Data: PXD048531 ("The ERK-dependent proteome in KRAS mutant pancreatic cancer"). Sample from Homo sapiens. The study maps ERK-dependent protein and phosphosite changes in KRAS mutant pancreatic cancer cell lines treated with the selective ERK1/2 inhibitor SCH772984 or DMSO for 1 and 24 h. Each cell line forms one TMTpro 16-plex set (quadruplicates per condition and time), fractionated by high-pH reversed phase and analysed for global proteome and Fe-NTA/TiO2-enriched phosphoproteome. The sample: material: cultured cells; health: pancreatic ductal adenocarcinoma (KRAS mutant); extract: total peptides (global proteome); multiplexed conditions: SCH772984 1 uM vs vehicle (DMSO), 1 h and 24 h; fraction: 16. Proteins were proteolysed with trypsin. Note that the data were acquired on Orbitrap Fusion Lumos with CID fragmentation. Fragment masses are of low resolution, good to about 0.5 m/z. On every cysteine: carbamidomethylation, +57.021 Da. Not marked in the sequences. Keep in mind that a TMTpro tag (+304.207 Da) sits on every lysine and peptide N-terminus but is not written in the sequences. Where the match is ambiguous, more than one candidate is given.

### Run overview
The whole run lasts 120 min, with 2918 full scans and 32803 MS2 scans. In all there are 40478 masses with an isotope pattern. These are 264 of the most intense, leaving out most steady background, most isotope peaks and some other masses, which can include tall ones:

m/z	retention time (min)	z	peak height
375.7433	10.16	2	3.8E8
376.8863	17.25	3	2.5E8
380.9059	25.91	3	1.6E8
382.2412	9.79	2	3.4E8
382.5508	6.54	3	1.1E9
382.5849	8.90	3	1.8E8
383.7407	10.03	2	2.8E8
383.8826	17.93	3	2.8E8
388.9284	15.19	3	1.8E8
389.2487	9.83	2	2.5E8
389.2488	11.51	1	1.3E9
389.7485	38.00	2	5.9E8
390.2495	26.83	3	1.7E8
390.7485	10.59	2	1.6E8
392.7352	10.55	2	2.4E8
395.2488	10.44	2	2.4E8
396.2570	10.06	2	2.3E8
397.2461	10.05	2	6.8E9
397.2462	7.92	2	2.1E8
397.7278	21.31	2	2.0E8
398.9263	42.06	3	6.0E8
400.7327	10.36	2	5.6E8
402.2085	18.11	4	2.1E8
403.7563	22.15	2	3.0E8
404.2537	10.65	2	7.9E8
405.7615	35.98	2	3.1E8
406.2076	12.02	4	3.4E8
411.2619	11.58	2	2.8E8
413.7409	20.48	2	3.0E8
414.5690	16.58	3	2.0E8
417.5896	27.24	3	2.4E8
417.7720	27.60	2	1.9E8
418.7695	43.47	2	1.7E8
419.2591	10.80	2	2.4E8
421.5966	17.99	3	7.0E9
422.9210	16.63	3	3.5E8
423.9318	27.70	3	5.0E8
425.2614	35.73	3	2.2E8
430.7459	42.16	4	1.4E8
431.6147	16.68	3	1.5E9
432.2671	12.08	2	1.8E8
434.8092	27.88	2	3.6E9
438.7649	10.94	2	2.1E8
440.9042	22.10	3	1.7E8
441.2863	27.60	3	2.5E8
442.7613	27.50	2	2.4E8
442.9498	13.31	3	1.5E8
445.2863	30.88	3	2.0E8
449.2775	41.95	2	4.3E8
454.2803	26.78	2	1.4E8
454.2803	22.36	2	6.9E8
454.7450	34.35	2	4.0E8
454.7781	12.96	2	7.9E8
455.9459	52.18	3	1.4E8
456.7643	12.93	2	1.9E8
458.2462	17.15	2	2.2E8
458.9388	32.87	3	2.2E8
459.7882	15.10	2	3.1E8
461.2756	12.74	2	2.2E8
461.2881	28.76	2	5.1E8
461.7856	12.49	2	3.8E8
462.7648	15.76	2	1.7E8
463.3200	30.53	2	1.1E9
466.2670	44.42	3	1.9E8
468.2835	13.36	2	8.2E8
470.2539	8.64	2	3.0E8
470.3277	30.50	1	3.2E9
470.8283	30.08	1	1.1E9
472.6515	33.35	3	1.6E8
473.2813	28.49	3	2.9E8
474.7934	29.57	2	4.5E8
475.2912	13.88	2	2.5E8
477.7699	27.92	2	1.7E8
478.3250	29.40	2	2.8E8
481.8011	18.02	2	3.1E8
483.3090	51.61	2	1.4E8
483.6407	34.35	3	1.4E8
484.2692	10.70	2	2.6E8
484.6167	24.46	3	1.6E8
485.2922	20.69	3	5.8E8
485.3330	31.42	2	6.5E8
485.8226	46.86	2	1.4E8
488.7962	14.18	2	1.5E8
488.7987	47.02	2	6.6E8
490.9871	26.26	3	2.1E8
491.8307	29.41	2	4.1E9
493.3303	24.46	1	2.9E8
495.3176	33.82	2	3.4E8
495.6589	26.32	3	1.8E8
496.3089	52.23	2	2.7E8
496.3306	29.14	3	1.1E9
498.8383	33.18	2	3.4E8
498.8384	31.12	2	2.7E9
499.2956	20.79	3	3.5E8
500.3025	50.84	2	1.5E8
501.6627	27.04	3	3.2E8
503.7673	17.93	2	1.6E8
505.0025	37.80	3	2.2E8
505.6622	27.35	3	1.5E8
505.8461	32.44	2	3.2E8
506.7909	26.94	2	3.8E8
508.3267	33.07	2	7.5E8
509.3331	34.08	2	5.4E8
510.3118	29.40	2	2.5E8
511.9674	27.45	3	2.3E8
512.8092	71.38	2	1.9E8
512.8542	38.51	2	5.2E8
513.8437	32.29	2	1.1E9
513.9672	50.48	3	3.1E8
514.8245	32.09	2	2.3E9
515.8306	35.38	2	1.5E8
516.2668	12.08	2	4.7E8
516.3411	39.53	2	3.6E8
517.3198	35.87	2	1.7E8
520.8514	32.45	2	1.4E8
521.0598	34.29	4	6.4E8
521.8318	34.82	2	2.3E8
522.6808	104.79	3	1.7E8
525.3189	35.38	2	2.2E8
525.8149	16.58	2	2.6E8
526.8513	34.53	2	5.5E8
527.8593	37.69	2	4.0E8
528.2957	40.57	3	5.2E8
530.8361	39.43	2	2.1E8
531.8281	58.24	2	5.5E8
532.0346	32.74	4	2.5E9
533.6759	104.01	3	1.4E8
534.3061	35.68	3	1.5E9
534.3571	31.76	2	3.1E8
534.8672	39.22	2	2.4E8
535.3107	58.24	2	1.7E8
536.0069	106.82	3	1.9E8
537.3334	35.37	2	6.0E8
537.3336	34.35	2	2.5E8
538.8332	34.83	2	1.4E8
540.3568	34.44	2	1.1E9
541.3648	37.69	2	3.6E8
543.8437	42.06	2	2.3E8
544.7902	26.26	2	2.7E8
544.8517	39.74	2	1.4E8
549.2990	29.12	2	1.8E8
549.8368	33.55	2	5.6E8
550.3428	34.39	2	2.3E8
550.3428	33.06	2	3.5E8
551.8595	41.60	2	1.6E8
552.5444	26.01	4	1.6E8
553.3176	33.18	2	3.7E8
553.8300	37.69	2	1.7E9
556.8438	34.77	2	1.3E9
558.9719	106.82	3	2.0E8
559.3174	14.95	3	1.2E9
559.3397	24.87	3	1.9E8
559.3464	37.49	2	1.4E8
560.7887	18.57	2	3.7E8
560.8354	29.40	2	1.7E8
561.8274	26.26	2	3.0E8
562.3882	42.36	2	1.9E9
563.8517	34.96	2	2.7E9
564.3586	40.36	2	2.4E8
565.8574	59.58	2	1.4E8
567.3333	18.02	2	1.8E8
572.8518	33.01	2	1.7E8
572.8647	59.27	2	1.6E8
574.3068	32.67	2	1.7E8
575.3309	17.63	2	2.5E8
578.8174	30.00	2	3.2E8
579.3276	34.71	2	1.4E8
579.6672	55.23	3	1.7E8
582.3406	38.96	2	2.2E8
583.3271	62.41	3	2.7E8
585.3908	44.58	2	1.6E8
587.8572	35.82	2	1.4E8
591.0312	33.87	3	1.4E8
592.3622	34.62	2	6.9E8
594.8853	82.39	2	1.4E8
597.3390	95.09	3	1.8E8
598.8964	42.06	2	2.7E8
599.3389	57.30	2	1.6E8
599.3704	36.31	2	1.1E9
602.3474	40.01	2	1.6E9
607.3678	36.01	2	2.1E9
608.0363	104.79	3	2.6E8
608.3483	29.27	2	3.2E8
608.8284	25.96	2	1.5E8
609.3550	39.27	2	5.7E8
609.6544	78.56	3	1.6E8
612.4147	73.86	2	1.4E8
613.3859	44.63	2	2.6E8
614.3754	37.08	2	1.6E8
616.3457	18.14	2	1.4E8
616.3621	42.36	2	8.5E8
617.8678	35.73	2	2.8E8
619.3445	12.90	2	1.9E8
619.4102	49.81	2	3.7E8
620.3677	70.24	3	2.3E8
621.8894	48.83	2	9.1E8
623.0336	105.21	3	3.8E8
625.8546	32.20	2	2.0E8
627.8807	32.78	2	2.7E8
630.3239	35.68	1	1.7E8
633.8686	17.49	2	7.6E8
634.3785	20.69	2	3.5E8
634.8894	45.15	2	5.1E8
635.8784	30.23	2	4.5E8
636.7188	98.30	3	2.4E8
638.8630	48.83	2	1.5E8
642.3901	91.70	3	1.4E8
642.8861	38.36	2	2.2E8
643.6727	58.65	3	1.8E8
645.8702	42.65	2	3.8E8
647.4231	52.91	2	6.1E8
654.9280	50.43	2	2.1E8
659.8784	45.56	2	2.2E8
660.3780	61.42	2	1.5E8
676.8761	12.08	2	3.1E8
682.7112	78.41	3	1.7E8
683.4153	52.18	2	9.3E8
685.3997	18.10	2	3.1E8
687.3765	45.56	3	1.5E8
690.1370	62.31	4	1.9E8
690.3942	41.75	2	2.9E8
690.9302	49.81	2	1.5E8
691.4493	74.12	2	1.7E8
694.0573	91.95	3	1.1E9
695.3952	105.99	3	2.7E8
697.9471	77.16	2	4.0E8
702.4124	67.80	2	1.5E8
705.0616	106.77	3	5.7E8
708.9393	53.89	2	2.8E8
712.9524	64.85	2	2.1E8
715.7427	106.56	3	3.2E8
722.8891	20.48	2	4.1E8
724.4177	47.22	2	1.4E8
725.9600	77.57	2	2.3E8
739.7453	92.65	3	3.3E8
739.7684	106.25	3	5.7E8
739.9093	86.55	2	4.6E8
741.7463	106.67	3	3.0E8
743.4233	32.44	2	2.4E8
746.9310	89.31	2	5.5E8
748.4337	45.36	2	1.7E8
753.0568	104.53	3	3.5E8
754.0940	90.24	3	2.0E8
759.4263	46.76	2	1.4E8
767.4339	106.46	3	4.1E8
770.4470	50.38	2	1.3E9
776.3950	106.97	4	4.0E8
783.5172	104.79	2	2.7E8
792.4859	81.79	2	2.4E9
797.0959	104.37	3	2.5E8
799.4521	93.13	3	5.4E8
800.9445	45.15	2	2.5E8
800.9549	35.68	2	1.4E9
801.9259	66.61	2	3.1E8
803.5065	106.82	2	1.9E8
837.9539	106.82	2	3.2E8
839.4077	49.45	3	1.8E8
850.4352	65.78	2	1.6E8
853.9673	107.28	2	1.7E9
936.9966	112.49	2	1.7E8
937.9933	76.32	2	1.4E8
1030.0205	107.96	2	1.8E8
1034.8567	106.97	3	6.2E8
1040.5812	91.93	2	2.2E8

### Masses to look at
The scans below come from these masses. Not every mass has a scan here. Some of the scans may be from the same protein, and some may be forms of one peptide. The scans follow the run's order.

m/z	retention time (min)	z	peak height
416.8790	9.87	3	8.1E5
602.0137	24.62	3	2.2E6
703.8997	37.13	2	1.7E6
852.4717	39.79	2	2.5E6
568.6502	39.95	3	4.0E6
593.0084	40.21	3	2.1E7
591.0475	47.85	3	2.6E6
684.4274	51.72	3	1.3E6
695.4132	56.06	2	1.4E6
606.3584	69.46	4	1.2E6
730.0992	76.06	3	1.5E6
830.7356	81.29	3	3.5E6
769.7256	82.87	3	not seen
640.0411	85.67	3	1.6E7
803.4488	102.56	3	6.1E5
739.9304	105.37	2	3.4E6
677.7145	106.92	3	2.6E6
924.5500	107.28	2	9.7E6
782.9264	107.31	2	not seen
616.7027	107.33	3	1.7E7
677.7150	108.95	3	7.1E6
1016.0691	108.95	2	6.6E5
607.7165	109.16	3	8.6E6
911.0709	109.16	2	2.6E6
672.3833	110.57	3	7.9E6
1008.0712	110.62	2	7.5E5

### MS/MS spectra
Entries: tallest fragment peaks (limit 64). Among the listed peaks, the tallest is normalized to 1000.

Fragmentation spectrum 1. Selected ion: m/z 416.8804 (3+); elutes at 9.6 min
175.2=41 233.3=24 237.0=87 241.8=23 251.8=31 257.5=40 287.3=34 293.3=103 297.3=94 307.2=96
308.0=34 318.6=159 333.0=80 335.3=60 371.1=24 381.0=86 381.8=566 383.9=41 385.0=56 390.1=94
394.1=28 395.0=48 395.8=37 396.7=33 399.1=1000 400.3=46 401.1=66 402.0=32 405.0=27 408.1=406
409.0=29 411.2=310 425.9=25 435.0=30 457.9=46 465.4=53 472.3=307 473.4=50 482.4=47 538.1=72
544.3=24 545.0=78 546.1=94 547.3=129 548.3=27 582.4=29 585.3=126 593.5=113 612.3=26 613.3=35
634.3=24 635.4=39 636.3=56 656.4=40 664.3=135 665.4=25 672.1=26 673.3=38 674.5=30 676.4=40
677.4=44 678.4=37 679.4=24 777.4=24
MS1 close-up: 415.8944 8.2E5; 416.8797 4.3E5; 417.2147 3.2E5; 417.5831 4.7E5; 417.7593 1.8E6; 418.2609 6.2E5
Top candidate: CQAIHCR - 0.99
From: Leukotriene A-4 hydrolase (LTA4H, P09960)
Fragment assignments: parent-H2O(3+) 411.2; y_3 472.3; b_3 664.3; y_4 585.3; b_2 593.5; y_4(2+) 293.3; b_2(2+) 297.3; y_3(2+) 237.0; y_2 335.3; b_1 465.4; y_3 13C 473.4; y_1 175.2; y_5 656.4; b_3 13C 665.4; b_4 777.4

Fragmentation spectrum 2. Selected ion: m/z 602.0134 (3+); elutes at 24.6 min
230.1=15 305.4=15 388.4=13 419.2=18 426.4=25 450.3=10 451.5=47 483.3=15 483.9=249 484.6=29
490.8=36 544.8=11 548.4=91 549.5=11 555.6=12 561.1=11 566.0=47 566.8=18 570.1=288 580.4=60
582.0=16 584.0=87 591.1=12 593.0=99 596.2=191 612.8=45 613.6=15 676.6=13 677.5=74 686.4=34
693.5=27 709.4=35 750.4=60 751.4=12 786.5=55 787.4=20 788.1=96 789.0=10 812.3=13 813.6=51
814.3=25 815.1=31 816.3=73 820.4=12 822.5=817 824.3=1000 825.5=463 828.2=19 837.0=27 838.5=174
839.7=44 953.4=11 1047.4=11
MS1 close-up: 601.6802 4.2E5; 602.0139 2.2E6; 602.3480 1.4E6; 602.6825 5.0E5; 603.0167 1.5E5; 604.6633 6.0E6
Top candidate: NKDEEEK - 0.99
From: Reticulon-4 (RTN4, Q9NQC3)
Fragment assignments: b_3(2+) 483.9; parent-H2O(3+) 596.2; y_4 838.5; b_4(2+) 548.4; b_6(2+) 677.5; y_2 580.4; y_1 451.5; b_5(2+) 612.8; y_3 709.4; y_6(2+) 693.5; b_2(2+) 426.4

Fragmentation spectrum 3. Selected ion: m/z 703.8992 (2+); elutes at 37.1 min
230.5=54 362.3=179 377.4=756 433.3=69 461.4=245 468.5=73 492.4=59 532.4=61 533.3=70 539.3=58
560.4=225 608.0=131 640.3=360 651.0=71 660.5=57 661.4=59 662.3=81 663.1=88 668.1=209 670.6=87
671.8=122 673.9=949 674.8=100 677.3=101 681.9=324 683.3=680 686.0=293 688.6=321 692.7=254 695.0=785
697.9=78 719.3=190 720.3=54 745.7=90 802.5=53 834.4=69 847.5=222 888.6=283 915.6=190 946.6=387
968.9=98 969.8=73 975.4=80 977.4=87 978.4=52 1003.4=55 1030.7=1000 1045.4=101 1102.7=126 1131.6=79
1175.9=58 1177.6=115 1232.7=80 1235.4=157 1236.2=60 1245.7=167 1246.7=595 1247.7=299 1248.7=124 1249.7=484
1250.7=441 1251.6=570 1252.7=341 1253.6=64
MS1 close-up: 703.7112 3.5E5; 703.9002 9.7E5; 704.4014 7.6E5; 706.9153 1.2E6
Top candidate: GVVQGGLDTTR - 0.99
From: Perilipin-4 (PLIN4, Q96Q06)
Fragment assignments: b_8 1030.7; parent-H2O(2+) 695.0; y_3 377.4; y_9 946.6; b_4 688.6; b_2 461.4; b_3 560.4; y_8 847.5; b_7 915.6; y_7 719.3; b_1 362.3; b_4-H2O 670.6; y_6 662.3; b_10 1232.7; b_9 1131.6; a_2 433.3; a_3 532.4; y_4 492.4; a_4 660.5; y_7 13C 720.3; b_6 802.5

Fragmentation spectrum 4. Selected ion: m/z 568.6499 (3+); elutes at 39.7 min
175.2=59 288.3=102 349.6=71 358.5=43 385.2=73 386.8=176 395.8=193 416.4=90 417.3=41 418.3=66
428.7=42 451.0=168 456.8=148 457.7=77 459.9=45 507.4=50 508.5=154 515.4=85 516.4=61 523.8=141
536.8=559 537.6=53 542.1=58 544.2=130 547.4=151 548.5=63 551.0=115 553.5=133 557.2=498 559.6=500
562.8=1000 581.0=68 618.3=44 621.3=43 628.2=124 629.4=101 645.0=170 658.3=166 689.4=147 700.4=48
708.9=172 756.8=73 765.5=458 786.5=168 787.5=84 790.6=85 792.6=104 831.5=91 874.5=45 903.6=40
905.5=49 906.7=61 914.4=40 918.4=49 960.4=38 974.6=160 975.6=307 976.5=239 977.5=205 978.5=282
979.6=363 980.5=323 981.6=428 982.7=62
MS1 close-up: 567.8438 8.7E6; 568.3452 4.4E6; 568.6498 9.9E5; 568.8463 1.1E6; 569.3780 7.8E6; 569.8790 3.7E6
Top candidate: LEAATQQNQQLR - 0.99
From: Golgin subfamily A member 2 (GOLGA2, Q08379)
Fragment assignments: parent-H2O(3+) 562.8; b_11(2+) 765.5; b_10(2+) 708.9; b_9(2+) 645.0; b_6-H2O(2+) 451.0; y_6 786.5; y_5 658.3; y_8(2+) 508.5; b_2 547.4; b_4 689.4; b_7(2+) 523.8; y_4 or y_9(2+) 544.2; y_2 288.3; y_3 416.4; b_5 790.6; y_6 13C 787.5; b_8(2+) 581.0; b_1 418.3; b_2 13C 548.5; y_1 175.2; b_6 918.4; b_6(2+) 459.9; b_3 618.3; y_7 914.4

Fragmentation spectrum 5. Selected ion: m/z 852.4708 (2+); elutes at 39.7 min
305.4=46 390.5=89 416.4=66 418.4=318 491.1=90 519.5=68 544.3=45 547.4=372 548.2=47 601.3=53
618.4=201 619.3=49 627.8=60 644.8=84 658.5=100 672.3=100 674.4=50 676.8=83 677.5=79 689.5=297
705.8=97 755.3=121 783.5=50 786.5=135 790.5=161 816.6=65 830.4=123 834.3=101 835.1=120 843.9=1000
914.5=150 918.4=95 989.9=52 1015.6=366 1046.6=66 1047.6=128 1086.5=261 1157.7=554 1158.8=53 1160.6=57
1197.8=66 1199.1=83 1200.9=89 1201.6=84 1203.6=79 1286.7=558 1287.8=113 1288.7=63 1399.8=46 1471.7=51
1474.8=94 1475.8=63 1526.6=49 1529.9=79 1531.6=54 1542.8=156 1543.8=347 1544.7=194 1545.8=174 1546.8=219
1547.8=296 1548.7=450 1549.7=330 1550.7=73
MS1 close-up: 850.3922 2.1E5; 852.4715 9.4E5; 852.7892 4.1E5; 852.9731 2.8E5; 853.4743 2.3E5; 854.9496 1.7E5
Same neutral mass as scan 4, in a different charge state and at about the same time. Recurring here: scan 4's b_2, b_3, b_4, b_5, y_3, y_5, y_6 and y_7.
Top candidate: LEAATQQNQQLR - 0.99
From: Golgin subfamily A member 2 (GOLGA2, Q08379)
Fragment assignments: parent-H2O(2+) 843.9; y_11 1286.7; y_10 1157.7; b_2 547.4; y_8 1015.6; b_1 418.4; b_4 689.5; y_9 1086.5; b_3 618.4; b_5 790.5; y_7 914.5; y_6 786.5; y_11 13C 1287.8; y_5 658.5; a_1 390.5; b_11 1529.9; a_2 519.5; y_3 416.4; b_7 1046.6; b_8 1160.6; y_10 13C 1158.8; b_3 13C 619.3; b_2 13C 548.2; b_10-NH3 1399.8; y_4 544.3

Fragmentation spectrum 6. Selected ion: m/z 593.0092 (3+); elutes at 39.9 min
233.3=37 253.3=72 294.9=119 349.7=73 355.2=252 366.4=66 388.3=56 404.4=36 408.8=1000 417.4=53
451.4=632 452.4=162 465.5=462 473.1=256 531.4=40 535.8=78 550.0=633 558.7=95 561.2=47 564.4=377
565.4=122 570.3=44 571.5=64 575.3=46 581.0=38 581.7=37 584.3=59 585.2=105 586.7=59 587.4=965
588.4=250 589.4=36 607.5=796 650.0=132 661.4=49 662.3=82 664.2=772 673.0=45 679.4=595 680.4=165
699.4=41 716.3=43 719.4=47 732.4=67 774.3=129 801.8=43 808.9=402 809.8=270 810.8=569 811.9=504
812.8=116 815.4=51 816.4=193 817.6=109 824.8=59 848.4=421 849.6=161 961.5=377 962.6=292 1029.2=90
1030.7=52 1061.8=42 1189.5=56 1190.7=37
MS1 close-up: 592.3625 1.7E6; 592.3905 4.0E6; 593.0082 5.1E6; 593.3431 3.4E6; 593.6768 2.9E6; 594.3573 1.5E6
Top candidate: GTQAGEIHDLK - 0.90
From: ELKS/Rab6-interacting/CAST family member 1 (ERC1, Q8IUD2)
Fragment assignments: y_4(2+) 408.8; parent-H2O(3+) 587.4; b_9(2+) 607.5; b_10(2+) 664.2; b_8(2+) 550.0; y_1 451.4; y_3 679.4; y_5(2+) 465.5; b_6 848.4; y_2 564.4; b_7 961.5; b_7 13C 962.6; y_4 816.4; y_3 13C 680.4; y_1 13C 452.4; b_6 13C 849.6; y_2 13C 565.4; y_4 13C 817.6; y_7(2+) 558.7; b_4 662.3; y_3-H2O 661.4; b_5 719.4; y_10-H2O(2+) 699.4

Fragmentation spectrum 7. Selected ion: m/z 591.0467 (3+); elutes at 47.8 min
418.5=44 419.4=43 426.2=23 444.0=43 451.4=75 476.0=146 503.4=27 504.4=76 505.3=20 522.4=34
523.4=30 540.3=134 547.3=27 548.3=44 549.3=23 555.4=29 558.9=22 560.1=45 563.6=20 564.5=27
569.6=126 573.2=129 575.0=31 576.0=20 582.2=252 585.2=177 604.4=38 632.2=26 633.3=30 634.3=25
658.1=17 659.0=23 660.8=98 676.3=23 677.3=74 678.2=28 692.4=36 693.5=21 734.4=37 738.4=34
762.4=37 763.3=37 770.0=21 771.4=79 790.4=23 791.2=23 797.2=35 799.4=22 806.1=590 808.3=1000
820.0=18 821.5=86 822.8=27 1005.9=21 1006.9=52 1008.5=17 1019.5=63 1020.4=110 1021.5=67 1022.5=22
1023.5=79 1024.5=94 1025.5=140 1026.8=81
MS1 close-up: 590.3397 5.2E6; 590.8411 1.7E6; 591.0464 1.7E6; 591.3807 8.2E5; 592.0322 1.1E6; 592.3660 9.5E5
Top candidate: NKVEQLK - 0.98
From: ELKS/Rab6-interacting/CAST family member 1 (ERC1, Q8IUD2)
Fragment assignments: parent-H2O(3+) 585.2; b_3(2+) 476.0; b_4(2+) 540.3; b_6(2+) 660.8; y_4 821.5; y_1 451.4; y_3 692.4; y_2 564.5; y_3 13C 693.5

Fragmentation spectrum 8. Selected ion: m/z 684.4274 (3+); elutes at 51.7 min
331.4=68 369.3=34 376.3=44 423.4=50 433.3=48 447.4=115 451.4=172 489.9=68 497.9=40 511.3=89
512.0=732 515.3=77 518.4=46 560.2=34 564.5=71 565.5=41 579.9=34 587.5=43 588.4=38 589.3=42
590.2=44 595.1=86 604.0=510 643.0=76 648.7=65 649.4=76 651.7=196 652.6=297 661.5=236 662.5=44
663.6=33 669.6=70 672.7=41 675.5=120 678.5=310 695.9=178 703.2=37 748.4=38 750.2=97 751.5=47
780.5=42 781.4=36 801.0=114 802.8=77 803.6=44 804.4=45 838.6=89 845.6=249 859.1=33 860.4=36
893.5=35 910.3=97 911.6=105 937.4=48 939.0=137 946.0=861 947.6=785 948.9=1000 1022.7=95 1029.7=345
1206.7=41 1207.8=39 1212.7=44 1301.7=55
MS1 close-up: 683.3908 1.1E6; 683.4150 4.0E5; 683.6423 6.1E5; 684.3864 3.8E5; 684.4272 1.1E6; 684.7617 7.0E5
Top candidate: KGVEPSPSPIK - 0.99
From: Ubiquitin recognition factor in ER-associated degradation protein 1 (UFD1, Q92890)
Fragment assignments: b_4(2+) 512.0; b_6(2+) 604.0; y_7 1029.7; parent-H2O(3+) 678.5; b_7(2+) 652.6; y_5 845.6; y_3 661.5; b_8(2+) 695.9; y_1 451.4; b_3(2+) 447.4; b_10(2+) 801.0; b_4 1022.7; b_6-H2O(2+) 595.1; y_7(2+) 515.3; y_2 564.5; y_5(2+) 423.4; y_1-H2O 433.3; y_3 13C 662.5; b_6 1206.7; b_6 13C 1207.8; y_4 748.4; b_3 893.5; y_8(2+) 579.9; b_1(2+) 369.3

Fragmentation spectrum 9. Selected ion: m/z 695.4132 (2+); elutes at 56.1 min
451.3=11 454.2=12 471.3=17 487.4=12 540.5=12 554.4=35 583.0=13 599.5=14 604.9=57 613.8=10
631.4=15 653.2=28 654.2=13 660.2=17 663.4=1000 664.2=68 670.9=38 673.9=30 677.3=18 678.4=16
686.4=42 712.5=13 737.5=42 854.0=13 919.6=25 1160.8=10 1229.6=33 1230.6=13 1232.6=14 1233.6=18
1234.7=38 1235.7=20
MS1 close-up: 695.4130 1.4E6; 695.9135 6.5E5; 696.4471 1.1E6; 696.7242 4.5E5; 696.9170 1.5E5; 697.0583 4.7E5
Top candidate: M(ox)LLLQPQAR - 0.90
From: Semaphorin-4B (SEMA4B, Q9NPR2)
Fragment assignments: parent-H2O(2+) 686.4; b_5 919.6

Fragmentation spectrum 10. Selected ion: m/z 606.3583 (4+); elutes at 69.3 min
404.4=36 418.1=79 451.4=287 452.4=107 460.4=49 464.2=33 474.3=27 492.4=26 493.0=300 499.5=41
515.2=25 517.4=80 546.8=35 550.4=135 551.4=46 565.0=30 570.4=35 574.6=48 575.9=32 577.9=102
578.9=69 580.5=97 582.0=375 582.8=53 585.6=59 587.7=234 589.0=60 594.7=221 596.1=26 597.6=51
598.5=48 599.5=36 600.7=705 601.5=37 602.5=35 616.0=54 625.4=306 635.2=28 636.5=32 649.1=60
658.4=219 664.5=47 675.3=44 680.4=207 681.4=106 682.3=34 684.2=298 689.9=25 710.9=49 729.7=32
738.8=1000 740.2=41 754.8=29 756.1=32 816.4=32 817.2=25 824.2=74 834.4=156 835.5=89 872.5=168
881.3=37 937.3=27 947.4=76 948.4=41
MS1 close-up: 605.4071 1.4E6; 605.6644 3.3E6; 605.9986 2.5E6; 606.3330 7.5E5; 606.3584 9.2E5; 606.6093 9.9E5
Top candidate: VIYPGLPSHPQHELVK - 0.99
From: Cystathionine gamma-lyase (CTH, P32929)
Fragment assignments: y_10(2+) 738.8; y_13(3+) 582.0; b_14(3+) 625.4; y_1 451.4; b_13(3+) 587.7; b_3 680.4; b_5 834.4; y_2 550.4; y_1 13C 452.4; b_3 13C 681.4; y_7(2+) 577.9; b_5 13C 835.5; b_2 517.4; y_2 13C 551.4; b_1 404.4

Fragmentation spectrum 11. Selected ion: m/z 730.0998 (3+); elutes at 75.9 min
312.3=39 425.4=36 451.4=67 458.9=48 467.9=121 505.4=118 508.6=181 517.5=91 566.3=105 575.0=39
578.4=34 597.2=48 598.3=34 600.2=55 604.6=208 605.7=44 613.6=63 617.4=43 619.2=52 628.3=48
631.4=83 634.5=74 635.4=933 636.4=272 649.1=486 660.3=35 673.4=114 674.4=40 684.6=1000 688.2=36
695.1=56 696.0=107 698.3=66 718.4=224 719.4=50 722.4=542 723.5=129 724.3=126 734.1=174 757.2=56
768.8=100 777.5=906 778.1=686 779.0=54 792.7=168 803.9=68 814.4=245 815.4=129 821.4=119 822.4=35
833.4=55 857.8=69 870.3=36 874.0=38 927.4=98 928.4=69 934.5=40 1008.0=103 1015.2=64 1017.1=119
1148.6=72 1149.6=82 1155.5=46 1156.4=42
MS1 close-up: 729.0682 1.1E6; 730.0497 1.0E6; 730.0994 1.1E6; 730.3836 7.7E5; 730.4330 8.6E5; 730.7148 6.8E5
Top candidate: TVPAPSPLSAAAVSPSK - 0.99
From: Reticulon-4 (RTN4, Q9NQC3)
Fragment assignments: b_12(2+) 684.6; y_3 635.4; b_14(2+) 777.5; y_4 722.4; b_11(2+) 649.1; y_3 13C 636.4; b_10-H2O(2+) 604.6; b_13(2+) 734.1; y_4 13C 723.5; y_5 821.4; b_2 505.4; b_4 673.4; y_1 451.4; y_3-H2O 617.4; b_4 13C 674.4; y_5 13C 822.4

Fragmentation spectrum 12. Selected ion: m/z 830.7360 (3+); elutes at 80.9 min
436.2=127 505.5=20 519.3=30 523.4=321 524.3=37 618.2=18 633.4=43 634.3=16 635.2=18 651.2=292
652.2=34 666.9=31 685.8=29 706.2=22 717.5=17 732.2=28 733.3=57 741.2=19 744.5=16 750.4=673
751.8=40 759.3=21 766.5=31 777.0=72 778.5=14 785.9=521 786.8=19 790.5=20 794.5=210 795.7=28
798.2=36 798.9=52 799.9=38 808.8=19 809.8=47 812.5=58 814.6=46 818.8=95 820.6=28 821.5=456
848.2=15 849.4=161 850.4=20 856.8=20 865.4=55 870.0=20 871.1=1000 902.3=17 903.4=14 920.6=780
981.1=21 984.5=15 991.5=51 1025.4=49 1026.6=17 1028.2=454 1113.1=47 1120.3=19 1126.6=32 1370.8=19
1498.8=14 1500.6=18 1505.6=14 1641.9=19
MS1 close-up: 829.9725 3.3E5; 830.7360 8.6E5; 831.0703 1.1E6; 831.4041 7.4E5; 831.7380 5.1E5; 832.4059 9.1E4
Top candidate: TLFQACTDEEAAVVQSCTR - 0.99
From: Dynein axonemal assembly factor 5 (DNAAF5, Q86Y56)
Fragment assignments: b_13(2+) 871.1; b_14(2+) or y_8 920.6; y_6 750.4; b_11(2+) 785.9; b_12(2+) 821.5; b_16(2+) 1028.2; y_4 523.4; y_5 651.2; b_4 794.5; y_7 or y_15(2+) 849.4; y_3 436.2; b_11-H2O(2+) 777.0; b_12-H2O(2+) 812.5; b_5 865.4; y_9 991.5; b_6 1025.4; y_5-H2O 633.4; y_4 13C 524.3; y_5 13C 652.2; b_7 1126.6; a_4 766.5; b_2 519.3; b_9(2+) 685.8; b_4 13C 795.7; b_6 13C 1026.6; y_5-H2O 13C 634.3

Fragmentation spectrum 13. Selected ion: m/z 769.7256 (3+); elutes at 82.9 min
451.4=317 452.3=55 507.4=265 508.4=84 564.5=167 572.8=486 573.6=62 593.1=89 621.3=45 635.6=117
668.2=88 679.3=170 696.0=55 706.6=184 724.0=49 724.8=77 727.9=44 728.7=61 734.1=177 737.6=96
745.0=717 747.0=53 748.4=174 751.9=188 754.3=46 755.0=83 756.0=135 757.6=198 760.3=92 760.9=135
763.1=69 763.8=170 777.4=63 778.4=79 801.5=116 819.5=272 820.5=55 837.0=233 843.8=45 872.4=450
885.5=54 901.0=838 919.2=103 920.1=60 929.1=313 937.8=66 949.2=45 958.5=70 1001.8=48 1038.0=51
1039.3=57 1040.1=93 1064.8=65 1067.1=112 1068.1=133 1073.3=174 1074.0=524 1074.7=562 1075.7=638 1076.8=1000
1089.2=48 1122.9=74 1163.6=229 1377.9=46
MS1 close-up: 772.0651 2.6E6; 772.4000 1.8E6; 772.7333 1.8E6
Top candidate: SDGGYTYDTSDLAAIK, carrying a sodium ion in place of a proton (+21.982 Da) at an undetermined site - 0.90
From: Arginine--tRNA ligase, cytoplasmic (RARS1, P54136)
Fragment assignments: y_14(2+) 901.0; b_11(2+) 745.0; y_8(2+) 572.8; b_14(2+) or y_13(2+) 872.4; y_1 451.4; b_15(2+) 929.1; b_2 507.4; b_13(2+) 837.0; b_8 1163.6; y_4 706.6; parent-H2O(3+) 763.8; y_2 564.5; y_3 635.6; b_12(2+) 801.5; b_2 13C 508.4; y_15(2+) 958.5; y_1 13C 452.3; b_6 885.5; b_4 621.3

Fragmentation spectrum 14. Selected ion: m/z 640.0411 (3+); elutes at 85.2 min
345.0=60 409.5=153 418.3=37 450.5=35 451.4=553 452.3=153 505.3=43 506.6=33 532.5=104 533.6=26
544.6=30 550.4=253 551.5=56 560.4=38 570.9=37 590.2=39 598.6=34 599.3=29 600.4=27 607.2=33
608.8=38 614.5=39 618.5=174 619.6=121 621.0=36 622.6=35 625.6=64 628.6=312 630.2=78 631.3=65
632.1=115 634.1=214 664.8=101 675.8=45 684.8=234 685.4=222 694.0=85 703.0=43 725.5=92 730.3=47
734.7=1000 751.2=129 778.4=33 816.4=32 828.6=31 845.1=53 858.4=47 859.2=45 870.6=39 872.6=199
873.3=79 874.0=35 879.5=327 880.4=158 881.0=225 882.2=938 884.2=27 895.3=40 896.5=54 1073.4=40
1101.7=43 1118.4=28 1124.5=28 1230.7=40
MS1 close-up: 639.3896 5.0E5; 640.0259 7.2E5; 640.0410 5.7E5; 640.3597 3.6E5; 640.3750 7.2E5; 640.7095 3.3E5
Top candidate: ISLPLGSEERPFLR - 0.99
From: Semaphorin-4B (SEMA4B, Q9NPR2)
Fragment assignments: b_10-H2O(2+) 684.8; parent-H2O(3+) 634.1; b_13(2+) 872.6; b_3 618.5; y_6(2+) 409.5; y_13(2+) 751.2; y_4 532.5; b_10(2+) 694.0; b_2 505.3; b_8 1101.7; b_9 1230.7; b_1 418.3; b_5 828.6; y_4 13C 533.6

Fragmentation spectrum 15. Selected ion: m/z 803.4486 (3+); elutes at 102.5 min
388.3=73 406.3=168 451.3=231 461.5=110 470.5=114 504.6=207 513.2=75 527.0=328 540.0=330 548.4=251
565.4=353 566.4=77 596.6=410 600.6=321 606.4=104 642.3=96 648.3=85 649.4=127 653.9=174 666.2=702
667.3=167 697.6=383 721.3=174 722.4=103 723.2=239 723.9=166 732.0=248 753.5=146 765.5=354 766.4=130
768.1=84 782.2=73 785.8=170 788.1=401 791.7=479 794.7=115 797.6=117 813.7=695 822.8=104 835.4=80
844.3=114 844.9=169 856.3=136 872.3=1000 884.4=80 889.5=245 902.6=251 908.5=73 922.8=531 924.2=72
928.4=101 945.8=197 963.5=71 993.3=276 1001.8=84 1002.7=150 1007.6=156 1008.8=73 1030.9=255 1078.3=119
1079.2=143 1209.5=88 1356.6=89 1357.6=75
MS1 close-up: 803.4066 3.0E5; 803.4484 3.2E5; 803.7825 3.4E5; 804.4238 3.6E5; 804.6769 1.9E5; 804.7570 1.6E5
Top candidate: YQQLAVALDSSYVTNK - 0.99
From: Golgin subfamily A member 2 (GOLGA2, Q08379)
Fragment assignments: b_13(2+) 872.3; y_9(2+) or y_3 666.2; b_12-H2O(2+) 813.7; b_14(2+) 922.8; b_8(2+) 596.6; b_10(2+) 697.6; y_4 765.5; y_2 565.4; b_7(2+) 540.0; y_2-NH3 548.4; b_11-H2O(2+) 732.0; y_1 451.3; b_9(2+) 653.9; b_6 1007.6; y_4 13C 766.4; y_3-NH3 649.4; parent-H2O(3+) 797.6; y_2 13C 566.4; b_5 908.5; b_6 13C 1008.8

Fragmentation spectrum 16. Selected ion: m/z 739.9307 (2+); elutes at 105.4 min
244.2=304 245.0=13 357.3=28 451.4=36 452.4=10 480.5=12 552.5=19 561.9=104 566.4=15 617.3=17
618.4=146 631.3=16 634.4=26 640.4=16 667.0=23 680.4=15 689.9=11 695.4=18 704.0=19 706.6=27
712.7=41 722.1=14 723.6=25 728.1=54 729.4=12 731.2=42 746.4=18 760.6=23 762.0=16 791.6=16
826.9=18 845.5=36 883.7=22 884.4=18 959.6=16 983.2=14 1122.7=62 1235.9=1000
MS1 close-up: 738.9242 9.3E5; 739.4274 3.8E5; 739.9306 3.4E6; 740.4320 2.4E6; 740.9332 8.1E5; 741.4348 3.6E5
Top candidate: TNLIVNYLPQ - 0.99
From: ELAV-like protein 1 (ELAVL1, Q15717) (or a close relative)
Fragment assignments: b_8 1235.9; y_2 244.2; b_8(2+) 618.4; b_7(2+) 561.9; b_7 1122.7; parent-H2O(2+) 731.2; b_5 845.5; y_3 357.3; y_5 634.4

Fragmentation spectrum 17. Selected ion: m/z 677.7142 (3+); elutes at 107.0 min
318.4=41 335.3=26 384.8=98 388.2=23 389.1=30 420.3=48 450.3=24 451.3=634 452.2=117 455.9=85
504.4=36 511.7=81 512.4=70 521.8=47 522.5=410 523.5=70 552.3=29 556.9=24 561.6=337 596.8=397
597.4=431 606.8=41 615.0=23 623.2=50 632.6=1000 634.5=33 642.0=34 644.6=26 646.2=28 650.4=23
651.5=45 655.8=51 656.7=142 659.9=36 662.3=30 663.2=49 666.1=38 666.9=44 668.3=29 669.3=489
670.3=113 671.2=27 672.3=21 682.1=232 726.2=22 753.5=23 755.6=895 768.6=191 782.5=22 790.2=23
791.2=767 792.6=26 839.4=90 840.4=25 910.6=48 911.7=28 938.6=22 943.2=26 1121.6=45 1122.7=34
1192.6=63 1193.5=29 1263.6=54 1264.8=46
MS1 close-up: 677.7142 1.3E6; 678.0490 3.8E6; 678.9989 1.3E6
Top candidate: MLLCEAVAAVM(ox)AK - 0.99
From: Arginine--tRNA ligase, cytoplasmic (RARS1, P54136)
Fragment assignments: b_9(2+) 632.6; b_11(2+) 755.6; b_12(2+) 791.2; y_1 451.3; y_3 669.3; y_2 522.5; b_8(2+) 596.8; b_7(2+) 561.6; b_10(2+) 682.1; y_4 768.6; y_1 13C 452.2; y_3 13C 670.3; y_4(2+) 384.8; y_5 839.4; y_6(2+) 455.9; b_6(2+) 511.7; y_2 13C 523.5; b_8 1192.6; b_9 1263.6; y_6 910.6; b_9 13C 1264.8; b_7 1121.6; b_7 13C 1122.7; b_3 662.3; b_8 13C 1193.5; y_6 13C 911.7; y_5 13C 840.4

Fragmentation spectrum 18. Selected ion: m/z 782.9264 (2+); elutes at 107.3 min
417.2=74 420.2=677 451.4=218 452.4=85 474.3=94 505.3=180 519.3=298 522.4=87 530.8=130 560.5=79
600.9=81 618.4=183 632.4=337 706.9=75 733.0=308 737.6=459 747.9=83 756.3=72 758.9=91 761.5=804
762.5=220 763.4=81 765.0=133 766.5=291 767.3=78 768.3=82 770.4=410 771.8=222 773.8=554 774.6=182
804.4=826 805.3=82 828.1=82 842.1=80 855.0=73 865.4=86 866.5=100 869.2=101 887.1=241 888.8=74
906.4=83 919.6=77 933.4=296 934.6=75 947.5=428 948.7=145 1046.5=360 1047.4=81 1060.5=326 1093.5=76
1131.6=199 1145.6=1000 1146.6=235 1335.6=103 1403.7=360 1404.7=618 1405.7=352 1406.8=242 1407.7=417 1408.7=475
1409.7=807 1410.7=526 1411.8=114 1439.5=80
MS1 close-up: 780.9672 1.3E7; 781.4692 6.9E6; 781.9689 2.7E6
Top candidate: DVLEWIACVR - 0.99
From: Prolyl endopeptidase (PREP, P48147)
Fragment assignments: y_9 1145.6; y_6 804.4; b_4 761.5; b_1 420.2; parent-H2O(2+) 773.8; b_5 947.5; y_8 1046.5; b_3 632.4; b_6 1060.5; b_2 519.3; y_7 933.4; y_9 13C 1146.6; b_4 13C 762.5; b_7 1131.6; y_5 618.4; y_4 505.3; b_5 13C 948.7; y_6 13C 805.3; y_8 13C 1047.4; a_5 919.6; y_7 13C 934.6; y_3-NH3 417.2

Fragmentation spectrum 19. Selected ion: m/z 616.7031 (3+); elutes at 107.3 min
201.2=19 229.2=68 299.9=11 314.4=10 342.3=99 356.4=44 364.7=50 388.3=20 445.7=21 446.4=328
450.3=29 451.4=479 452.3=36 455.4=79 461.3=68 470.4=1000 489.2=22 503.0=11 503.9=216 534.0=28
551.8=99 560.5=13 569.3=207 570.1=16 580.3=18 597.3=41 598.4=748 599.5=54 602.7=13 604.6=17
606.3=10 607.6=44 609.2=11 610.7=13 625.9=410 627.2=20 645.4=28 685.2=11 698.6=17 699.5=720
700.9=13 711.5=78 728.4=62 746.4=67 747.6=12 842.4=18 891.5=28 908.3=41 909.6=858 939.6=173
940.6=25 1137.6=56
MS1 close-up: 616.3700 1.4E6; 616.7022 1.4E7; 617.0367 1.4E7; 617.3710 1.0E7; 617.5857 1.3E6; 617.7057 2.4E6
Top candidate: LNITYPMLFK - 0.99
From: Ubiquitin recognition factor in ER-associated degradation protein 1 (UFD1, Q92890)
Fragment assignments: y_5(2+) 470.4; b_5 909.6; y_2 598.4; b_9(2+) 699.5; y_1 451.4; b_8(2+) 625.9; b_5-H2O(2+) 446.4; b_6(2+) 503.9; b_7(2+) 569.3; y_5 939.6; y_6(2+) 551.8; b_5(2+) 455.4; y_3 711.5; y_5-H2O(2+) 461.3; b_4 746.4; b_4-H2O 728.4; b_7 1137.6; y_2 13C 599.5; y_3(2+) 356.4; y_1 13C 452.3; b_5-H2O 891.5; b_3 645.4; y_5 13C 940.6; b_4 13C 747.6

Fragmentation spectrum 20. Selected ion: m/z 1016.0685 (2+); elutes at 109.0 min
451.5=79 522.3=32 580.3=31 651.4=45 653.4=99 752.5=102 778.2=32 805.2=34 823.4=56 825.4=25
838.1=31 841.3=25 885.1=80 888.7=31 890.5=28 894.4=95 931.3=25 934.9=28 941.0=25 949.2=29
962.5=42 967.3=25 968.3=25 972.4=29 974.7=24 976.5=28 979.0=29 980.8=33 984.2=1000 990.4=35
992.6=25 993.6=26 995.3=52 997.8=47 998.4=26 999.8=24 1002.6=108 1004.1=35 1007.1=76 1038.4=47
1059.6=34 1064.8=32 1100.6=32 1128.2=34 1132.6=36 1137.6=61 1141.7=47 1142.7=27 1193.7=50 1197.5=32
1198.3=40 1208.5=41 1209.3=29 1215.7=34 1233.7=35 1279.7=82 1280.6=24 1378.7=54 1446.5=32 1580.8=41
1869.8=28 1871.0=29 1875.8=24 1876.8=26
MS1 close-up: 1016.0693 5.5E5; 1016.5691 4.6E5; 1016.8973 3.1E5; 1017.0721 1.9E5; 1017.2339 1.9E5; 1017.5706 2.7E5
Top candidate: M(ox)LLCEAVAAVMAK - 0.99
From: Arginine--tRNA ligase, cytoplasmic (RARS1, P54136)
Fragment assignments: y_4 752.5; y_3 653.4; y_6 894.4; b_9 1279.7; parent-H2O(2+) 1007.1; b_7 1137.6; y_5 823.4; b_10 1378.7; y_9 1193.7; b_6 1038.4; b_12 1580.8; b_8 1208.5; y_8 1064.8; y_2 522.3; y_7-NH3 976.5; y_7 993.6; b_9 13C 1280.6

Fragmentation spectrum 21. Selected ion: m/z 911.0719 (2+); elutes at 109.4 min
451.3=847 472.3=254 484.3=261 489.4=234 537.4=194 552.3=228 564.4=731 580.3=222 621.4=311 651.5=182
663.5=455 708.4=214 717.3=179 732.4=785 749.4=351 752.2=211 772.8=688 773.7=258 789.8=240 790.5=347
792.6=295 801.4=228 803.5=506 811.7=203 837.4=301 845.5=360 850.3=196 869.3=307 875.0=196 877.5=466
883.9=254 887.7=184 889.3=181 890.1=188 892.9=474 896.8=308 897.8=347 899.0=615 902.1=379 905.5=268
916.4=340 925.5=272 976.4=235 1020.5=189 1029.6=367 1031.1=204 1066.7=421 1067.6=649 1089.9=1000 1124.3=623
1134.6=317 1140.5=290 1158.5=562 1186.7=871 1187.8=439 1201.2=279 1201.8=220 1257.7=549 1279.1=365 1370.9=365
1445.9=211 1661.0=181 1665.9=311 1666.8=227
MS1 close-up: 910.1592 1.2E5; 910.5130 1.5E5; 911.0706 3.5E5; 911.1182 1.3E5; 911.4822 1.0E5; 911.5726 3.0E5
Top candidate: AIQDAILEVLK - 0.99
From: Dynein axonemal assembly factor 5 (DNAAF5, Q86Y56)
Fragment assignments: y_7 1089.9; y_1 451.3; b_4 732.4; y_2 564.4; b_9 1257.7; b_5 803.5; y_3 663.5; parent-H2O(2+) 902.1; b_7 1029.6; b_10 1370.9; y_4 792.6; y_5 905.5; b_2-NH3 472.3; b_2 489.4; y_10 1445.9; y_5-H2O 887.7

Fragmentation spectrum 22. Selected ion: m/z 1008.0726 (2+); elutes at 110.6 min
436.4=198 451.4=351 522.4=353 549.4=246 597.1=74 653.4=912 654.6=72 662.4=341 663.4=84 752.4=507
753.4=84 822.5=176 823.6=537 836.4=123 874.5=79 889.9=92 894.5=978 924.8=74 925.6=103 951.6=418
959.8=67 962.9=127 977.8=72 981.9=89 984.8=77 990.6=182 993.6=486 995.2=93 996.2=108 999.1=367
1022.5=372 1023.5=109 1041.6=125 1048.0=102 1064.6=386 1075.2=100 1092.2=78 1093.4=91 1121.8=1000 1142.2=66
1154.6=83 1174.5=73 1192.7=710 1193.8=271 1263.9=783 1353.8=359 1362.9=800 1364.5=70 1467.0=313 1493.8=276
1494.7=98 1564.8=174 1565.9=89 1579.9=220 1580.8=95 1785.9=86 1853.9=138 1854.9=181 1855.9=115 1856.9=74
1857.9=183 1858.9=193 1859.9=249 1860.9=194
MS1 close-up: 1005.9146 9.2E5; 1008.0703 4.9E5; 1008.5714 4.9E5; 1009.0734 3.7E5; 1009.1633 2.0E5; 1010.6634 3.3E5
Against scan 17, the neutral mass is about 15.99 Da lighter. The peaks in common include that scan's b_3, b_7, b_8, b_9, y_1 and y_2. Moved by the same mass: scan 17's y_3 to 653.4, y_4 to 752.4, y_5 to 823.6, y_6 to 894.5.
Top candidate: MLLCEAVAAVMAK - 0.99
From: Arginine--tRNA ligase, cytoplasmic (RARS1, P54136)
Fragment assignments: b_7 1121.8; y_6 894.5; y_3 653.4; b_10 1362.9; b_9 1263.9; b_8 1192.7; y_5 823.6; y_4 752.4; y_7 993.6; b_5 951.6; y_8 1064.6; b_6 1022.5; parent-H2O(2+) 999.1; y_10 1353.8; y_2 522.4; y_1 451.4; b_3 662.4; y_11 1467.0; b_11 1493.8; b_2 549.4; y_12 1579.9; b_1 436.4; b_4 822.5; b_12 1564.8; b_6 13C 1023.5; b_11 13C 1494.7; y_12 13C 1580.8; b_12 13C 1565.9; y_4 13C 753.4; b_3 13C 663.4; b_8-H2O 1174.5; y_3 13C 654.6

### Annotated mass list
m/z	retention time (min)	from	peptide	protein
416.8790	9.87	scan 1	CQAIHCR	LTA4H
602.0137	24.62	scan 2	NKDEEEK	RTN4
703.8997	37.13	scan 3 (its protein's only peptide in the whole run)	GVVQGGLDTTR	PLIN4 (rests on one peptide)
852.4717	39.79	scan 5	LEAATQQNQQLR	GOLGA2
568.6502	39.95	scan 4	LEAATQQNQQLR	GOLGA2
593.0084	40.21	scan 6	GTQAGEIHDLK	ERC1
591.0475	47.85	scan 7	NKVEQLK	ERC1
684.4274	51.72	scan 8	KGVEPSPSPIK	UFD1
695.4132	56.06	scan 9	M(ox)LLLQPQAR	SEMA4B
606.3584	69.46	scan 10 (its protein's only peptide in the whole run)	VIYPGLPSHPQHELVK	CTH (rests on one peptide)
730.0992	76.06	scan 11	TVPAPSPLSAAAVSPSK	RTN4
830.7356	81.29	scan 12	TLFQACTDEEAAVVQSCTR	DNAAF5
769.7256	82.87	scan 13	SDGGYTYDTSDLAAIK plus a sodium ion in place of a proton (+21.982 Da), site not determined	RARS1
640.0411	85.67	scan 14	ISLPLGSEERPFLR	SEMA4B
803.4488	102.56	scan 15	YQQLAVALDSSYVTNK	GOLGA2
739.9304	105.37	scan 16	TNLIVNYLPQ	ELAVL1 (or a close relative)
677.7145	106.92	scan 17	MLLCEAVAAVM(ox)AK	RARS1
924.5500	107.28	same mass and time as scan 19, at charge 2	LNITYPMLFK	UFD1
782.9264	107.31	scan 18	DVLEWIACVR	PREP
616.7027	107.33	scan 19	LNITYPMLFK	UFD1
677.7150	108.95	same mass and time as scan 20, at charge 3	M(ox)LLCEAVAAVMAK	RARS1
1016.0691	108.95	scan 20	M(ox)LLCEAVAAVMAK	RARS1
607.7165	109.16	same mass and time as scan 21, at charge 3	AIQDAILEVLK	DNAAF5
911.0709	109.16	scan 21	AIQDAILEVLK	DNAAF5
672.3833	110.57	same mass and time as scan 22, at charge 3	MLLCEAVAAVMAK	RARS1
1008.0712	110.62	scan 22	MLLCEAVAAVMAK	RARS1

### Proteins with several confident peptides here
- Scans 2 and 11: 2 peptides of Reticulon-4 (RTN4, Q9NQC3). These scans cover residues 116-132 and 327-333 of its 1192 residues.
- Scans 4, 5 and 15: 2 peptides of Golgin subfamily A member 2 (GOLGA2, Q08379). These scans cover residues 163-178 and 675-686 of its 1002 residues.
- Scans 6 and 7: 2 peptides of ELKS/Rab6-interacting/CAST family member 1 (ERC1, Q8IUD2). These scans cover residues 438-444 and 553-563 of its 1116 residues.
- Scans 8 and 19: 2 peptides of Ubiquitin recognition factor in ER-associated degradation protein 1 (UFD1, Q92890). These scans cover residues 59-68 and 240-250 of its 307 residues.
- Scans 9 and 14: 2 peptides of Semaphorin-4B (SEMA4B, Q9NPR2). These scans cover residues 48-61 and 437-445 of its 837 residues.
- Scans 12 and 21: 2 peptides of Dynein axonemal assembly factor 5 (DNAAF5, Q86Y56). These scans cover residues 404-422 and 804-814 of its 855 residues.
- Scans 13, 17, 20 and 22: 2 peptides of Arginine--tRNA ligase, cytoplasmic (RARS1, P54136). These scans cover residues 378-393 and 635-647 of its 660 residues.